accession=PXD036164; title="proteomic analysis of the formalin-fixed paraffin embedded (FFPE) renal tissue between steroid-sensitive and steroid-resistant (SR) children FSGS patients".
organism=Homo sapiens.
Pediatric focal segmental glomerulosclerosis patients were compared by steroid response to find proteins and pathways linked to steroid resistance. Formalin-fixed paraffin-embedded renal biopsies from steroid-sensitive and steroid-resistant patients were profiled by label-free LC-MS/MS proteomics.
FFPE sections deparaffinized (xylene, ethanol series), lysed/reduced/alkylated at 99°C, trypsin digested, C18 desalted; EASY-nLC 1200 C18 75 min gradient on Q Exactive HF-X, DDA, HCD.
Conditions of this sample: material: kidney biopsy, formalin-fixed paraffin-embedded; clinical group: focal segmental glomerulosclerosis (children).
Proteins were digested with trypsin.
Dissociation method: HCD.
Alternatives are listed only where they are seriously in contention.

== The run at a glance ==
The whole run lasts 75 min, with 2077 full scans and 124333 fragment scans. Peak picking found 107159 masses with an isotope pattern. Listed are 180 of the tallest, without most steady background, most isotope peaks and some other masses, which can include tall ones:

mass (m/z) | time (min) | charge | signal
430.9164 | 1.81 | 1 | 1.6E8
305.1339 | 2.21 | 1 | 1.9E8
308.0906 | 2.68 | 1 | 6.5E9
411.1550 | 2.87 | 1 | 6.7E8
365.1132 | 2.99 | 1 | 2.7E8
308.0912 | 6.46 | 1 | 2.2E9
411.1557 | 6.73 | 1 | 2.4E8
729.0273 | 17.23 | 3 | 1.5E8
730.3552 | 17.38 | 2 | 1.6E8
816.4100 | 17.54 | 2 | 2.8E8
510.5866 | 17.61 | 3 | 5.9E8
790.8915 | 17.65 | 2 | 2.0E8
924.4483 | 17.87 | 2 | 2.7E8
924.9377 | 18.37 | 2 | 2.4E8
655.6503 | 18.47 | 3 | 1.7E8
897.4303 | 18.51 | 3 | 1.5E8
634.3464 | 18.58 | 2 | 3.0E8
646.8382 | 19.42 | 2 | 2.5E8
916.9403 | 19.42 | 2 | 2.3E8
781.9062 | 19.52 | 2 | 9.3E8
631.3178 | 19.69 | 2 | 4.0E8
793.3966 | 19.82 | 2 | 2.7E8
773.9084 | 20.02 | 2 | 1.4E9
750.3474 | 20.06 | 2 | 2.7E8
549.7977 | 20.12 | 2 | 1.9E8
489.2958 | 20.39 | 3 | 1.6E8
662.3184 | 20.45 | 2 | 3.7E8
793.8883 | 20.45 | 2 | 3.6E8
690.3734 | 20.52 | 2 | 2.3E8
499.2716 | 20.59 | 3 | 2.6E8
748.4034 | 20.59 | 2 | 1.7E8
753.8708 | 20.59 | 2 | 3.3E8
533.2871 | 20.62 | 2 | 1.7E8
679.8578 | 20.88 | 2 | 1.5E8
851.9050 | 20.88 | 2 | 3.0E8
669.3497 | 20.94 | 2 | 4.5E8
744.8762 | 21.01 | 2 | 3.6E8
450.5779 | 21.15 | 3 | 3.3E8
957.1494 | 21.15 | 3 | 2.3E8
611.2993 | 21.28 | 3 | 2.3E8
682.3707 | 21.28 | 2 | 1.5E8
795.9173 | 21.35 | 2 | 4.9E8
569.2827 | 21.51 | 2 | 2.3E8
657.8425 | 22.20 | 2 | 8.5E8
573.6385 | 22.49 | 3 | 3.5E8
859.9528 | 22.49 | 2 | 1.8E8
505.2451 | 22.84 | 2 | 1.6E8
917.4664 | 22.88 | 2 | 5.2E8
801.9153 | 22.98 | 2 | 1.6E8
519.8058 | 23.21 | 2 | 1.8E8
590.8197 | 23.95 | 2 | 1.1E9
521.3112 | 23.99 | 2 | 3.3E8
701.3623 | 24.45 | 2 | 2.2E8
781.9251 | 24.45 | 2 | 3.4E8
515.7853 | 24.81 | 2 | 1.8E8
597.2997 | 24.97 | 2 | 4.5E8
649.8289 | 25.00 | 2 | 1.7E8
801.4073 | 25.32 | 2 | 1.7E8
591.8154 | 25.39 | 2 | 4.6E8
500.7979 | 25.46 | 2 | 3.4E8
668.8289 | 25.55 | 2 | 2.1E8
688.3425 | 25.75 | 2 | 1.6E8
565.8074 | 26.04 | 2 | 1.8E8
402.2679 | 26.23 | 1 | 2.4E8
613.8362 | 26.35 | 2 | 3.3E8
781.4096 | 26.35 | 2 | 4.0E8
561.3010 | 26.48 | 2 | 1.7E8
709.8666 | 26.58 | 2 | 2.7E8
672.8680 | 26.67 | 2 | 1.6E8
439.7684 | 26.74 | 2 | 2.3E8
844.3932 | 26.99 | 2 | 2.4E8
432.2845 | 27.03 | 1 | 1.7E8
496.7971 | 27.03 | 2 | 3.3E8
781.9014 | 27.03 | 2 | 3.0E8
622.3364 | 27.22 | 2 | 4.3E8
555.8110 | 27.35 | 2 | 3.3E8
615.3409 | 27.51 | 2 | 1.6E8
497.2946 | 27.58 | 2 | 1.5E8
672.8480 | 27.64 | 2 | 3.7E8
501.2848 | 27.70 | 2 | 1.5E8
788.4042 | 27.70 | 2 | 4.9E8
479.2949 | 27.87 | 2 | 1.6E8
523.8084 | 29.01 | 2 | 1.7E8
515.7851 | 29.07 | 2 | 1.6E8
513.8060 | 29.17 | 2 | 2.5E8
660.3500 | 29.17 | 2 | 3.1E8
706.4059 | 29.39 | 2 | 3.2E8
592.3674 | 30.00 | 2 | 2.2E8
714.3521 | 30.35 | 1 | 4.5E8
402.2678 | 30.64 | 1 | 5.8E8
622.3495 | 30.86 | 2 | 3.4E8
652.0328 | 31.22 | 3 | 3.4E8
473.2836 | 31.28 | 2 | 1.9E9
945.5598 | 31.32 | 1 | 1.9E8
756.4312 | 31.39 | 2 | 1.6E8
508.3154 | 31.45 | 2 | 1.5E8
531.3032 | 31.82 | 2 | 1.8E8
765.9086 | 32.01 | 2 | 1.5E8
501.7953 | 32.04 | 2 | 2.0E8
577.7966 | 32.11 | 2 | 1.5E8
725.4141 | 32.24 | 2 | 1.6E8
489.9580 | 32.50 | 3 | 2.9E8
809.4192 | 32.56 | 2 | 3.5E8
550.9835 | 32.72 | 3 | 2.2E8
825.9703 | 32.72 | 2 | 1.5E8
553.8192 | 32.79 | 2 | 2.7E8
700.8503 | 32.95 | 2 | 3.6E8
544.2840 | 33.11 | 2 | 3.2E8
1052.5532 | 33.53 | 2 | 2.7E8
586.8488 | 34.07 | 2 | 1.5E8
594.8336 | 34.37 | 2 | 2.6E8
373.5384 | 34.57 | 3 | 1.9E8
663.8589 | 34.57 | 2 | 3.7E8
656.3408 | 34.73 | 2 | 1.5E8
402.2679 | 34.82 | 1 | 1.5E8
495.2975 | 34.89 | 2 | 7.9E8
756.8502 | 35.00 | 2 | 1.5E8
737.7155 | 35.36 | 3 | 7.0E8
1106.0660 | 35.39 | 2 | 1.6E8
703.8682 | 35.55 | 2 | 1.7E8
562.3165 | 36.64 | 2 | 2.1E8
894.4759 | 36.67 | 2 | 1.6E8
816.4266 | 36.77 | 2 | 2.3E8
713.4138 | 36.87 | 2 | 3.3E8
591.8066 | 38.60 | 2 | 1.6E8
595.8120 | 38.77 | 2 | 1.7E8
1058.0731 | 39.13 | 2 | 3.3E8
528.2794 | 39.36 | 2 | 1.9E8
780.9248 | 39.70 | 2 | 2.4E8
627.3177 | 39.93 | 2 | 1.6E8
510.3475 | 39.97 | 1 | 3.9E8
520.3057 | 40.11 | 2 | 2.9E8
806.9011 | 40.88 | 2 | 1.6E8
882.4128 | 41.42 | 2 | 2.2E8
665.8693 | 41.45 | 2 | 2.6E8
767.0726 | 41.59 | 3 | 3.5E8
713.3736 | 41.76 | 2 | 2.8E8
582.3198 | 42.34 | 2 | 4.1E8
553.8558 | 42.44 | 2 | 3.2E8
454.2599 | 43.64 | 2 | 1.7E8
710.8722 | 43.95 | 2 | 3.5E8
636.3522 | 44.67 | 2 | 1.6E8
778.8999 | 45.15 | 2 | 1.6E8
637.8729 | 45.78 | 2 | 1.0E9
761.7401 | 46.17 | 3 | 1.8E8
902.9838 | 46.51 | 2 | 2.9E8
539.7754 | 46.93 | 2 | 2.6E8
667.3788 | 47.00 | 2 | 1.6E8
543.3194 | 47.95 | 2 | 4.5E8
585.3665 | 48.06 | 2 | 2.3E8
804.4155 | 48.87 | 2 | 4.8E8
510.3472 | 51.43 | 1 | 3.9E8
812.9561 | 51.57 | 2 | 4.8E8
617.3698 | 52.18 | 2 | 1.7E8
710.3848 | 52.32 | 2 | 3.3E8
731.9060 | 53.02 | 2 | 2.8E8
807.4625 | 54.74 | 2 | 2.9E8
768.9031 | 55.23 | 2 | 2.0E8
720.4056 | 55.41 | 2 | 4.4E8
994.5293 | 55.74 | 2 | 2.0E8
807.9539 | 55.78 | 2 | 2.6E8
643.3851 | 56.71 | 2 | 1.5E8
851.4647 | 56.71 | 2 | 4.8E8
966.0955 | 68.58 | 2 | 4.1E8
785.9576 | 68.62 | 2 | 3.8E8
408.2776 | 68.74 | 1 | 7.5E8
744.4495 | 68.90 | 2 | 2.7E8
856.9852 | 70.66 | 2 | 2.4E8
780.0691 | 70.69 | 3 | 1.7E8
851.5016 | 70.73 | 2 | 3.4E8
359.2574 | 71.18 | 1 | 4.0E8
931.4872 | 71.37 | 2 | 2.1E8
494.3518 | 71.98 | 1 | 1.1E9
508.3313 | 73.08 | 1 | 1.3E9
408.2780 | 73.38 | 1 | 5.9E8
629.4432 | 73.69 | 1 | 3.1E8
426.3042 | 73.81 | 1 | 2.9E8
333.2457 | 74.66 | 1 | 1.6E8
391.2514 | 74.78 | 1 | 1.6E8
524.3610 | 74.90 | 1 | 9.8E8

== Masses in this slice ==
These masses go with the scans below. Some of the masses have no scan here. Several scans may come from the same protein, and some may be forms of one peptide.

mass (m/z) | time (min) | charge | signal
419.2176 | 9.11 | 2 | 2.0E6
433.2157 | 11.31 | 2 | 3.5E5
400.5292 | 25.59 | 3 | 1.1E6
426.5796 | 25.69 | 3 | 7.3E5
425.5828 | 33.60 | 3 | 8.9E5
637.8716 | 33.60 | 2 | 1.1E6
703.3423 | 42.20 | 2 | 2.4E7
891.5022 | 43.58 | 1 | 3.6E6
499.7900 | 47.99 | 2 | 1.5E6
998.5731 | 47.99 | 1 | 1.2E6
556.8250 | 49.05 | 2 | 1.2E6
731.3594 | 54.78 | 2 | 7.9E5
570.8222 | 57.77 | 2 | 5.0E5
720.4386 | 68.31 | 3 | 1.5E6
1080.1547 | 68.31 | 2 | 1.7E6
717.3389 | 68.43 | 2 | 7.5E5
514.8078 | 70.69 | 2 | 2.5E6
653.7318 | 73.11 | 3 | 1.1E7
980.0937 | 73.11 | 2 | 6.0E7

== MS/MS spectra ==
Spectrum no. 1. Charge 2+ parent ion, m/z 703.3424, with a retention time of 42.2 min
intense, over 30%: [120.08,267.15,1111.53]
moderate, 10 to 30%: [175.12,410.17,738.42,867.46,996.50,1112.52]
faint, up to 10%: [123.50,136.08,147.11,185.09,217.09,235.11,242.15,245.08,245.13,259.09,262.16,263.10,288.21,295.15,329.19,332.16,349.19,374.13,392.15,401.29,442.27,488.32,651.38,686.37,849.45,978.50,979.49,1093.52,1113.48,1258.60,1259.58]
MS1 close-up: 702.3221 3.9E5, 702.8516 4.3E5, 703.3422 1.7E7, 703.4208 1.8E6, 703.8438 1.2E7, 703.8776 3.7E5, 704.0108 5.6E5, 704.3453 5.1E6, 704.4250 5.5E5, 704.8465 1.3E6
Assigned peaks:
| m/z | ion |
|---|---|
| 175.12 | y1 |
| 288.21 | y2 |
| 401.29 | y3 |
| 488.32 | y4 |
| 651.38 | y5 |
| 738.42 | y6 |
| 867.46 | y7 |
| 996.50 | y8 |
| 1111.53 | y9 |
| 1258.60 | y10 |
| 295.15 | b2 |
| 410.17 | b3 |
| 849.45 | y7-H2O |
| 978.50 | y8-H2O |
| 979.49 | y8-NH3 |
| 1093.52 | y9-H2O |
| 267.15 | a2 |
| 235.11 | FD-CO internal |
| 245.08 | DE internal |
| 259.09 | EE internal |
| 263.10 | FD internal |
| 392.15 | FDE internal |
| 120.08 | imm(F) |
| 136.08 | imm(Y) |
Peptide: FFDEESYSLLR
Reliability: 99%
Runners-up: n/a
From: Translocon-associated protein subunit delta (SSR4, P51571)

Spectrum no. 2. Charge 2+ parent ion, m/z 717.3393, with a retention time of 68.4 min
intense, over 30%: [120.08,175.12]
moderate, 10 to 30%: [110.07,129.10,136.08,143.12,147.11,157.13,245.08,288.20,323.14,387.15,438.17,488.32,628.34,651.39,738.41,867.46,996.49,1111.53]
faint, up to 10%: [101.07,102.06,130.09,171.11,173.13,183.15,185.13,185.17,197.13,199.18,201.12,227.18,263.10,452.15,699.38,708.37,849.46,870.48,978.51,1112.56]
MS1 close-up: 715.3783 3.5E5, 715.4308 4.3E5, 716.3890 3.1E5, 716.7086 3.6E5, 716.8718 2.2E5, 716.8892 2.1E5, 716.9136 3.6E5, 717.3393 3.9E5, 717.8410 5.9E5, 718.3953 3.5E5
Compared with scan 1, this peptide measures about 27.99 Da heavier. The peaks in common include that scan's y1, y2, y4, y5, y6, y7, y8 and y9. Shifted by that mass: that scan's b2 to 323.14, b3 to 438.17.
Assigned peaks:
| m/z | ion |
|---|---|
| 175.12 | y1 |
| 288.20 | y2 |
| 488.32 | y4 |
| 651.39 | y5 |
| 738.41 | y6 |
| 867.46 | y7 |
| 996.49 | y8 |
| 1111.53 | y9 |
| 323.14 | b2 |
| 438.17 | b3 |
| 849.46 | y7-H2O |
| 978.51 | y8-H2O |
| 173.13 | SL-CO internal |
| 199.18 | LL-CO internal |
| 201.12 | SL internal |
| 227.18 | LL internal |
| 245.08 | DE internal |
| 263.10 | FD internal |
| 102.06 | imm(E) |
| 120.08 | imm(F) |
| 136.08 | imm(Y) |
Peptide: (fo)-FFDEESYSLLR
Reliability: 85%
Runners-up: another sequence or form - 15%
From: Translocon-associated protein subunit delta (SSR4, P51571)

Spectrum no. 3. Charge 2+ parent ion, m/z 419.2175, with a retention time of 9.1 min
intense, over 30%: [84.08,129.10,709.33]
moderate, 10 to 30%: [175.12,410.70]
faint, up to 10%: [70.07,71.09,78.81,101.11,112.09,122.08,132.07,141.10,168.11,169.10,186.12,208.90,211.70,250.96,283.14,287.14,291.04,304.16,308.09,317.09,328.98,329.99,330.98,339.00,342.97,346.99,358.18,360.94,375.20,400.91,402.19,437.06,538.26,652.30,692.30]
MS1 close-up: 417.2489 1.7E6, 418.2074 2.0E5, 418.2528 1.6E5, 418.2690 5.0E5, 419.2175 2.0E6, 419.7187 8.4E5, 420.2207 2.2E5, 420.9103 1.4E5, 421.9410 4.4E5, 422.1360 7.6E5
Assigned peaks:
| m/z | ion |
|---|---|
| 175.12 | y1 |
| 304.16 | y2 |
| 375.20 | y3 |
| 538.26 | y4 |
| 652.30 | y5 |
| 709.33 | y6 |
| 186.12 | b2 |
| 287.14 | y2-NH3 |
| 358.18 | y3-NH3 |
| 692.30 | y6-NH3 |
| 168.11 | b2-H2O |
| 169.10 | b2-NH3 |
| 283.14 | b3-NH3 |
| 101.11 | a1 |
| 410.70 | prec-NH3 2+ |
| 84.08 | imm(K-NH3) |
| 112.09 | imm(R-NH3) |
Peptide: KGNYAER
Reliability: 99%
Runners-up: n/a
From: Histone H2A type 1-C (H2AC6, Q93077) (or a close relative)

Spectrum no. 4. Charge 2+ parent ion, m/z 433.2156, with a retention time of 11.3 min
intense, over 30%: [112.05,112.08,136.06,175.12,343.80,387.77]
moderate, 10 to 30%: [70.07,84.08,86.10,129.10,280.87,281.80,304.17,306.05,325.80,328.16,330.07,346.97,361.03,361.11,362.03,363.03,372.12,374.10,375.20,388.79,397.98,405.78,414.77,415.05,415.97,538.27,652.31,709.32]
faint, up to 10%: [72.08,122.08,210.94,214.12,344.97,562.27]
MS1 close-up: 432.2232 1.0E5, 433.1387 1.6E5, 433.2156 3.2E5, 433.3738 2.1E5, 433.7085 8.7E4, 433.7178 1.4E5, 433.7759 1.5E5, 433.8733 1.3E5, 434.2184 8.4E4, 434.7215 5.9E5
Against scan 3, the neutral mass is about 28.00 Da heavier. Recurring here: that scan's y1, y2, y3, y4, y5 and y6. Moved by the same mass: that scan's b2 to 214.12.
Assigned peaks:
| m/z | ion |
|---|---|
| 175.12 | y1 |
| 304.17 | y2 |
| 375.20 | y3 |
| 538.27 | y4 |
| 652.31 | y5 |
| 709.32 | y6 |
| 214.12 | b2 |
| 328.16 | b3 |
| 562.27 | b5 |
| 129.10 | a1 |
Peptide: K(fo)GNYAER
Reliability: 55%
Runners-up: (fo)-KGNYAER - 35%
From: Histone H2A type 1-C (H2AC6, Q93077) (or a close relative)

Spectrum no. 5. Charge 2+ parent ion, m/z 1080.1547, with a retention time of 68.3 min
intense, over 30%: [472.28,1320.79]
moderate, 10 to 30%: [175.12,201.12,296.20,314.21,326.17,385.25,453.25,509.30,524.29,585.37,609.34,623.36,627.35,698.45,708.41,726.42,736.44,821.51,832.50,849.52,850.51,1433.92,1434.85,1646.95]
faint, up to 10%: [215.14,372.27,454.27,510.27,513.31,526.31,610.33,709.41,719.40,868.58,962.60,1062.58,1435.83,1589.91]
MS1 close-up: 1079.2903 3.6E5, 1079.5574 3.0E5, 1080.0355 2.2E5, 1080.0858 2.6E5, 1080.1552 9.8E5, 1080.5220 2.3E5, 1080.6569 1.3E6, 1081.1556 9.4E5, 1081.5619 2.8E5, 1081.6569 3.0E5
Assigned peaks:
| m/z | ion |
|---|---|
| 472.28 | y3 |
| 585.37 | y4 |
| 698.45 | y5 |
| 1320.79 | y11 |
| 201.12 | b2 |
| 314.21 | b3 |
| 385.25 | b4 |
| 513.31 | b5 |
| 627.35 | b7 |
| 726.42 | b8 |
| 454.27 | y3-H2O |
| 296.20 | b3-H2O |
| 609.34 | b7-H2O |
| 708.41 | b8-H2O |
| 215.14 | TI internal |
| 326.17 | PK(succ) internal |
| 453.25 | PNIQ internal |
| 524.29 | PNIQA internal |
| 623.36 | PNIQAV internal |
Peptide: VTIAQGGVLPNIQAVLLPK(succ)K
Reliability: 80%
Runners-up: VTIAQGGVLPNIQAVLLPKK(succ) - 10%
From: Histone H2A type 1-C (H2AC6, Q93077) (or a close relative)

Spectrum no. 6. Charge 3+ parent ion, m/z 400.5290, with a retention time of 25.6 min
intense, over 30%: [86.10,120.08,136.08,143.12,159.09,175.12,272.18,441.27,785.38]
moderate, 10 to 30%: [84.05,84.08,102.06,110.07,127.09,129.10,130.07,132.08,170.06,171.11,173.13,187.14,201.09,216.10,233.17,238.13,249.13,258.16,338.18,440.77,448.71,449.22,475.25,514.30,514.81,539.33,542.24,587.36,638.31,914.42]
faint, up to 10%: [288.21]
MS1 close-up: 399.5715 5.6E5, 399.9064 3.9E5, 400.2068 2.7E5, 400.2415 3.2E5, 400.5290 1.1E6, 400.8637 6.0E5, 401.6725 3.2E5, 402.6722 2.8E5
Assigned peaks:
| m/z | ion |
|---|---|
| 175.12 | y1 |
| 338.18 | y2 |
| 475.25 | y3 |
| 238.13 | y3 2+ |
| 638.31 | y4 |
| 785.38 | y5 |
| 914.42 | y6 |
| 448.71 | y6-H2O 2+ |
| 542.24 | y7-NH3 2+ |
| 258.16 | a2 |
| 84.05 | imm(E-H2O) |
| 102.06 | imm(E) |
| 110.07 | imm(H) |
| 120.08 | imm(F) |
| 136.08 | imm(Y) |
| 159.09 | imm(W) |
Peptide: VWEFYHYR
Reliability: 99%
Runners-up: n/a
From: NAD-dependent protein deacylase sirtuin-5, mitochondrial (SIRT5, Q9NXA8)

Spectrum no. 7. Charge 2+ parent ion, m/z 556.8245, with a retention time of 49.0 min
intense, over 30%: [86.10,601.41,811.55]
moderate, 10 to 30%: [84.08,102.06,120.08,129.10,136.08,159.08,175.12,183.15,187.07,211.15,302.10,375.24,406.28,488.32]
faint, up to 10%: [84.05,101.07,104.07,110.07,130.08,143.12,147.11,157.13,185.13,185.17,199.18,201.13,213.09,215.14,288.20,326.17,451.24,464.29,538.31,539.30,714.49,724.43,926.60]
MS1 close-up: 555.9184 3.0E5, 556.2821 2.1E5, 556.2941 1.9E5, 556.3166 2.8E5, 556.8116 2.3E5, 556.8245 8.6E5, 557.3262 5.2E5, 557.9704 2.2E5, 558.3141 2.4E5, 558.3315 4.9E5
Assigned peaks:
| m/z | ion |
|---|---|
| 175.12 | y1 |
| 288.20 | y2 |
| 375.24 | y3 |
| 488.32 | y4 |
| 601.41 | y5 |
| 714.49 | y6 |
| 811.55 | y7 |
| 406.28 | y7 2+ |
| 187.07 | b2 |
| 302.10 | b3 |
| 159.08 | a2 |
| 183.15 | PI-CO internal |
| 201.13 | IS internal |
| 211.15 | PI internal |
| 213.09 | DP internal |
| 326.17 | DPI internal |
| 86.10 | imm(L/I) |
Peptide: DADPILISLR
Reliability: 99%
Runners-up: n/a
From: Coronin-1B (CORO1B, Q9BR76)

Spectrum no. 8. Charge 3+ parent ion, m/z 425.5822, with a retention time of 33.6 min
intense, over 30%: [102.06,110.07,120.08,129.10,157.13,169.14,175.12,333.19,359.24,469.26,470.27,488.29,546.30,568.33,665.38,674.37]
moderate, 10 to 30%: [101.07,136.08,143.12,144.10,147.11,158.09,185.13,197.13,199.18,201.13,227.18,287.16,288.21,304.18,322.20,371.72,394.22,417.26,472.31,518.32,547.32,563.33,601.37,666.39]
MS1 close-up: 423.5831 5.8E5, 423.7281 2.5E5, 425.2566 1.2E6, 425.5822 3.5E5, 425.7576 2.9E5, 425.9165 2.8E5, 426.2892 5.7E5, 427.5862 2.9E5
Assigned peaks:
| m/z | ion |
|---|---|
| 175.12 | y1 |
| 288.21 | y2 |
| 359.24 | y3 |
| 488.29 | y4 |
| 601.37 | y5 |
| 304.18 | b2 |
| 417.26 | b3 |
| 546.30 | b4 |
| 674.37 | b5 |
| 394.22 | b6 2+ |
| 158.09 | y1-NH3 |
| 470.27 | y4-H2O |
| 287.16 | b2-NH3 |
| 157.13 | AL-CO internal |
| 185.13 | AL internal |
| 101.07 | imm(Q) |
| 102.06 | imm(E) |
| 120.08 | imm(F) |
Peptide: FRLQ(deam)QLEALR
Reliability: 95%
Runners-up: n/a
From: Aldehyde dehydrogenase family 3 member A2 (ALDH3A2, P51648)

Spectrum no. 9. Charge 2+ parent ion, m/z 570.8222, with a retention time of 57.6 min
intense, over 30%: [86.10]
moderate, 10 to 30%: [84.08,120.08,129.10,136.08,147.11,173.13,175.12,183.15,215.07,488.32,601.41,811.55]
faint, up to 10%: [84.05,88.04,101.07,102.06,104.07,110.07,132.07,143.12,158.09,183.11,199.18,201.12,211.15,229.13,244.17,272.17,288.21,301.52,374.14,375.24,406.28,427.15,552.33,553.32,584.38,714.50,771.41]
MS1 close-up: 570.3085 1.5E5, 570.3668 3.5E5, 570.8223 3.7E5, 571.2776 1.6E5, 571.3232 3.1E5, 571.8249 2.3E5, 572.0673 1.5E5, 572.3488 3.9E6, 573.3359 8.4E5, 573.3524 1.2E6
Compared with scan 7, the neutral mass is about 28.00 Da heavier. Recurring here: that scan's y1, y2, y3, y4, y5, y6, y7 and y7 2+. Shifted by that mass: scan 7's b2 to 215.07.
Assigned peaks:
| m/z | ion |
|---|---|
| 175.12 | y1 |
| 288.21 | y2 |
| 375.24 | y3 |
| 488.32 | y4 |
| 601.41 | y5 |
| 714.50 | y6 |
| 811.55 | y7 |
| 406.28 | y7 2+ |
| 215.07 | b2 |
| 427.15 | b4 |
| 158.09 | y1-NH3 |
| 584.38 | y5-NH3 |
| 183.11 | IS-H2O internal |
| 183.15 | PI-CO internal |
| 201.12 | IS internal |
| 211.15 | PI internal |
| 86.10 | imm(L/I) |
| 88.04 | imm(D) |
Peptide: (fo)-DADPILISLR
Reliability: 85%
Runners-up: another sequence or form - 15%
From: Coronin-1B (CORO1B, Q9BR76)

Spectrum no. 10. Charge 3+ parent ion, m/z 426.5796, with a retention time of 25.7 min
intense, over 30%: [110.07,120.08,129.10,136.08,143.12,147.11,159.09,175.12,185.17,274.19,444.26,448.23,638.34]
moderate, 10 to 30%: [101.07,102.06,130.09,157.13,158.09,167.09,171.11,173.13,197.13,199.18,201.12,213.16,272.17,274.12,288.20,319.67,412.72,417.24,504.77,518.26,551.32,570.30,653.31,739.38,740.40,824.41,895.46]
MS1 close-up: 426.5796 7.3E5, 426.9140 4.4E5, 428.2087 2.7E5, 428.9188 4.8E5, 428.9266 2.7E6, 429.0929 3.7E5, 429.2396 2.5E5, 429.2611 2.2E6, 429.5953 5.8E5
Assigned peaks:
| m/z | ion |
|---|---|
| 175.12 | y1 |
| 444.26 | y4 |
| 638.34 | y5 |
| 319.67 | y5 2+ |
| 824.41 | y6 |
| 412.72 | y6 2+ |
| 895.46 | y7 |
| 448.23 | y7 2+ |
| 504.77 | y8 2+ |
| 158.09 | y1-NH3 |
| 129.10 | a2 |
| 143.12 | GI-CO internal |
| 171.11 | GI internal |
| 110.07 | imm(H) |
| 159.09 | imm(W) |
Peptide: VGIIAWH(cam)PTAR
Reliability: 90%
Runners-up: n/a
From: Coronin-1B (CORO1B, Q9BR76)

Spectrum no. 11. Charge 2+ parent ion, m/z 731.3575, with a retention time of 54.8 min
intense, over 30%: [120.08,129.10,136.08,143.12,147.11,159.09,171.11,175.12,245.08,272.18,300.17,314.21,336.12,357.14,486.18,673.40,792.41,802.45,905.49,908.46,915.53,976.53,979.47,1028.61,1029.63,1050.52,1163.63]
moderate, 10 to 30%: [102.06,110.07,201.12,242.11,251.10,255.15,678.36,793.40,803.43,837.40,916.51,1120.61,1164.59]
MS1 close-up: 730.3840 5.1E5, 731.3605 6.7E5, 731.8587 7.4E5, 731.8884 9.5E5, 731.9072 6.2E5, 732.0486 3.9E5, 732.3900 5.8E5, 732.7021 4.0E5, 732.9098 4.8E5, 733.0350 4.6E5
Assigned peaks:
| m/z | ion |
|---|---|
| 175.12 | y1 |
| 678.36 | y5 |
| 792.41 | y6 |
| 905.49 | y7 |
| 976.53 | y8 |
| 242.11 | b2 |
| 357.14 | b3 |
| 486.18 | b4 |
| 102.06 | imm(E) |
| 120.08 | imm(F) |
Peptide: (fo)-NVDEAINFINER
Reliability: 85%
Runners-up: another sequence or form - 15%
From: Aldehyde dehydrogenase family 3 member A2 (ALDH3A2, P51648)

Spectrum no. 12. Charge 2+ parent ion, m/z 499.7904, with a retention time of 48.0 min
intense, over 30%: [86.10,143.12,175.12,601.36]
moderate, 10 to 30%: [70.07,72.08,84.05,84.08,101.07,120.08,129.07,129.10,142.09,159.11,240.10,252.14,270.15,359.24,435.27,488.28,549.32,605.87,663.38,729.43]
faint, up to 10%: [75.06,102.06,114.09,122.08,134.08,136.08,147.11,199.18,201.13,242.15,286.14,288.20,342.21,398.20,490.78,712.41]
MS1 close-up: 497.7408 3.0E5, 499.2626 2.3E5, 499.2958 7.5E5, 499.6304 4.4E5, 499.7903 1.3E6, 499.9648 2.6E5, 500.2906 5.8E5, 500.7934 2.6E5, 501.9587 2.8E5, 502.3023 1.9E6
Against scan 8, the neutral mass is about 276.16 Da lighter. Recurring here: that scan's y1, y2, y3, y4 and y5. Moved by the same mass: scan 8's b4 to 270.15 (b2 here).
Assigned peaks:
| m/z | ion |
|---|---|
| 175.12 | y1 |
| 288.20 | y2 |
| 359.24 | y3 |
| 488.28 | y4 |
| 601.36 | y5 |
| 729.43 | y6 |
| 142.09 | b1 |
| 270.15 | b2 |
| 342.21 | y3-NH3 |
| 712.41 | y6-NH3 |
| 252.14 | b2-H2O |
| 114.09 | a1 |
| 242.15 | a2 |
| 490.78 | prec-H2O 2+ |
| 84.05 | imm(E-H2O) |
| 86.10 | imm(L/I) |
| 101.07 | imm(Q) |
| 102.06 | imm(E) |
Peptide: (fo)-LQQLEALR
Reliability: 90%
Runners-up: n/a
From: Aldehyde dehydrogenase family 3 member A2 (ALDH3A2, P51648)

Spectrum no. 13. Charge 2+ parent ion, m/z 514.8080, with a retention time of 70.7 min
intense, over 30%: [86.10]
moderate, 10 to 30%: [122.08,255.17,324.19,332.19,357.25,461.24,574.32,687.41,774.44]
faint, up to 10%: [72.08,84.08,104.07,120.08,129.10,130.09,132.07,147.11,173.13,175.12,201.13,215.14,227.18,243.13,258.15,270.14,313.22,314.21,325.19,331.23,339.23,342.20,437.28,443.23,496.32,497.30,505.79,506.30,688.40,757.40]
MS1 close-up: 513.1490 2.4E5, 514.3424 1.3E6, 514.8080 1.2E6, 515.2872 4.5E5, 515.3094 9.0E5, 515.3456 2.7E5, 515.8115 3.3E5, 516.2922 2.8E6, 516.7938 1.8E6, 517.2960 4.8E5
Assigned peaks:
| m/z | ion |
|---|---|
| 147.11 | y1 |
| 332.19 | y3 |
| 461.24 | y4 |
| 574.32 | y5 |
| 687.41 | y6 |
| 774.44 | y7 |
| 255.17 | b2 |
| 342.20 | b3 |
| 129.10 | y1-H2O |
| 130.09 | y1-NH3 |
| 258.15 | y2-NH3 |
| 443.23 | y4-H2O |
| 324.19 | b3-H2O |
| 437.28 | b4-H2O |
| 227.18 | a2 |
| 314.21 | a3 |
| 505.79 | prec-H2O 2+ |
| 173.13 | LS-CO internal |
| 201.13 | LS internal |
| 215.14 | LE-CO internal |
| 243.13 | LE internal |
| 84.08 | imm(K-NH3) |
| 86.10 | imm(L/I) |
Peptide: (fo)-ILSLLEGQK
Reliability: 85%
Runners-up: another sequence or form - 15%
From: Aldehyde dehydrogenase family 3 member A2 (ALDH3A2, P51648)

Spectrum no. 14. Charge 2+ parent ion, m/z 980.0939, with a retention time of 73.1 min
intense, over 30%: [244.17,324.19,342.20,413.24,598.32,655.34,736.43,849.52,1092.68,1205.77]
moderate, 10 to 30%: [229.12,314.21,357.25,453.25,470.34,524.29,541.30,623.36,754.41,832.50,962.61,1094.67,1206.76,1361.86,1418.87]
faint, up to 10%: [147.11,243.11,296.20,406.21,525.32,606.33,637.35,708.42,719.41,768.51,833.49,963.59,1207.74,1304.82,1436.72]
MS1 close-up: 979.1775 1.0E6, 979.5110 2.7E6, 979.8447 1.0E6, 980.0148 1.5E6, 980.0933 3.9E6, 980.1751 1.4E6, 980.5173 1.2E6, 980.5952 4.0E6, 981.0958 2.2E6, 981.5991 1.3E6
Assigned peaks:
| m/z | ion |
|---|---|
| 147.11 | y1 |
| 244.17 | y2 |
| 357.25 | y3 |
| 470.34 | y4 |
| 768.51 | y7 |
| 1092.68 | y10 |
| 1205.77 | y11 |
| 1361.86 | y13 |
| 1418.87 | y14 |
| 229.12 | b2 |
| 342.20 | b3 |
| 413.24 | b4 |
| 541.30 | b5 |
| 598.32 | b6 |
| 655.34 | b7 |
| 754.41 | b8 |
| 324.19 | b3-H2O |
| 314.21 | a3 |
| 453.25 | PNIQ internal |
| 524.29 | PNIQA internal |
| 623.36 | PNIQAV internal |
Peptide: (fo)-VTIAQGGVLPNIQAVLLPK
Reliability: 90%
Runners-up: n/a
From: Histone H2A type 1-C (H2AC6, Q93077) (or a close relative)

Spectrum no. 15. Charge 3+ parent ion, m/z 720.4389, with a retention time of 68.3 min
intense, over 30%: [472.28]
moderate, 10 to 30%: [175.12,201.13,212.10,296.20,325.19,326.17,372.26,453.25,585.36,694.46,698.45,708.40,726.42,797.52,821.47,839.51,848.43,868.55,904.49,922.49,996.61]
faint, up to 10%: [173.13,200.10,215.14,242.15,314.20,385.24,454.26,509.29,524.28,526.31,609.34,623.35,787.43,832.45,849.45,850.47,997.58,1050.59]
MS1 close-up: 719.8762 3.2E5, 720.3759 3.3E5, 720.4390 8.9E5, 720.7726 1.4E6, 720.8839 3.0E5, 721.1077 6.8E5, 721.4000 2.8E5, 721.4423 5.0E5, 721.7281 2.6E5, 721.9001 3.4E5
Assigned peaks:
| m/z | ion |
|---|---|
| 472.28 | y3 |
| 585.36 | y4 |
| 698.45 | y5 |
| 797.52 | y6 |
| 868.55 | y7 |
| 996.61 | y8 |
| 201.13 | b2 |
| 314.20 | b3 |
| 385.24 | b4 |
| 726.42 | b8 |
| 839.51 | b9 |
| 1050.59 | b11 |
| 296.20 | b3-H2O |
| 609.34 | b7-H2O |
| 708.40 | b8-H2O |
| 821.47 | b9-H2O |
| 173.13 | a2 |
| 200.10 | AQ internal |
| 212.10 | PN internal |
| 215.14 | TI internal |
| 242.15 | IQ internal |
| 325.19 | LPN internal |
| 326.17 | PK(succ) internal |
| 453.25 | PNIQ internal |
| 524.28 | PNIQA internal |
Peptide: VTIAQGGVLPNIQAVLLPK(succ)K
Reliability: 90%
Runners-up: n/a
From: Histone H2A type 1-C (H2AC6, Q93077) (or a close relative)

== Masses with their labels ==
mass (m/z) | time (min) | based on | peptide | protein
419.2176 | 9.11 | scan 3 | KGNYAER | H2AC6 (or a close relative)
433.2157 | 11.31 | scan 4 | K(fo)GNYAER (site uncertain) | H2AC6 (or a close relative)
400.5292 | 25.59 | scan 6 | VWEFYHYR | SIRT5
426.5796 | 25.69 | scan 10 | VGIIAWH(cam)PTAR | CORO1B
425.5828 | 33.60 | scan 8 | FRLQ(deam)QLEALR | ALDH3A2
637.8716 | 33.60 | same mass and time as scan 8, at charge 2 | FRLQ(deam)QLEALR | ALDH3A2
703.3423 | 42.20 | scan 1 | FFDEESYSLLR | SSR4
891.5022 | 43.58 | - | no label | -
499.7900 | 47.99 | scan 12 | (fo)-LQQLEALR | ALDH3A2
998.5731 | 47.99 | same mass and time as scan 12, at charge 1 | (fo)-LQQLEALR | ALDH3A2
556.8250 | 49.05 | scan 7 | DADPILISLR | CORO1B
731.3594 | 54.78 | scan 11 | (fo)-NVDEAINFINER | ALDH3A2
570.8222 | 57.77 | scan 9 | (fo)-DADPILISLR | CORO1B
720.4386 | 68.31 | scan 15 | VTIAQGGVLPNIQAVLLPK(succ)K | H2AC6 (or a close relative)
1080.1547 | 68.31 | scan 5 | VTIAQGGVLPNIQAVLLPK(succ)K (site uncertain) | H2AC6 (or a close relative)
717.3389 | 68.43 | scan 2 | (fo)-FFDEESYSLLR | SSR4
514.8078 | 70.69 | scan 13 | (fo)-ILSLLEGQK | ALDH3A2
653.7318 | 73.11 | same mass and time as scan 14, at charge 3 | (fo)-VTIAQGGVLPNIQAVLLPK | H2AC6 (or a close relative)
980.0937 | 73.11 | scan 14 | (fo)-VTIAQGGVLPNIQAVLLPK | H2AC6 (or a close relative)

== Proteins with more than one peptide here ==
- Scans 3, 4, 5, 14 and 15: 3 peptides of Histone H2A type 1-C (H2AC6, Q93077). These scans cover residues 37-43 and 101-120 of its 130 residues. Each could also come from a close relative.
- Scans 7, 9 and 10: 2 peptides of Coronin-1B (CORO1B, Q9BR76). These scans cover residues 135-145 and 384-393 of its 489 residues.
- Scans 8, 11, 12 and 13: 4 peptides of Aldehyde dehydrogenase family 3 member A2 (ALDH3A2, P51648). These scans cover residues 22-31, 291-299 and 344-355 of its 485 residues.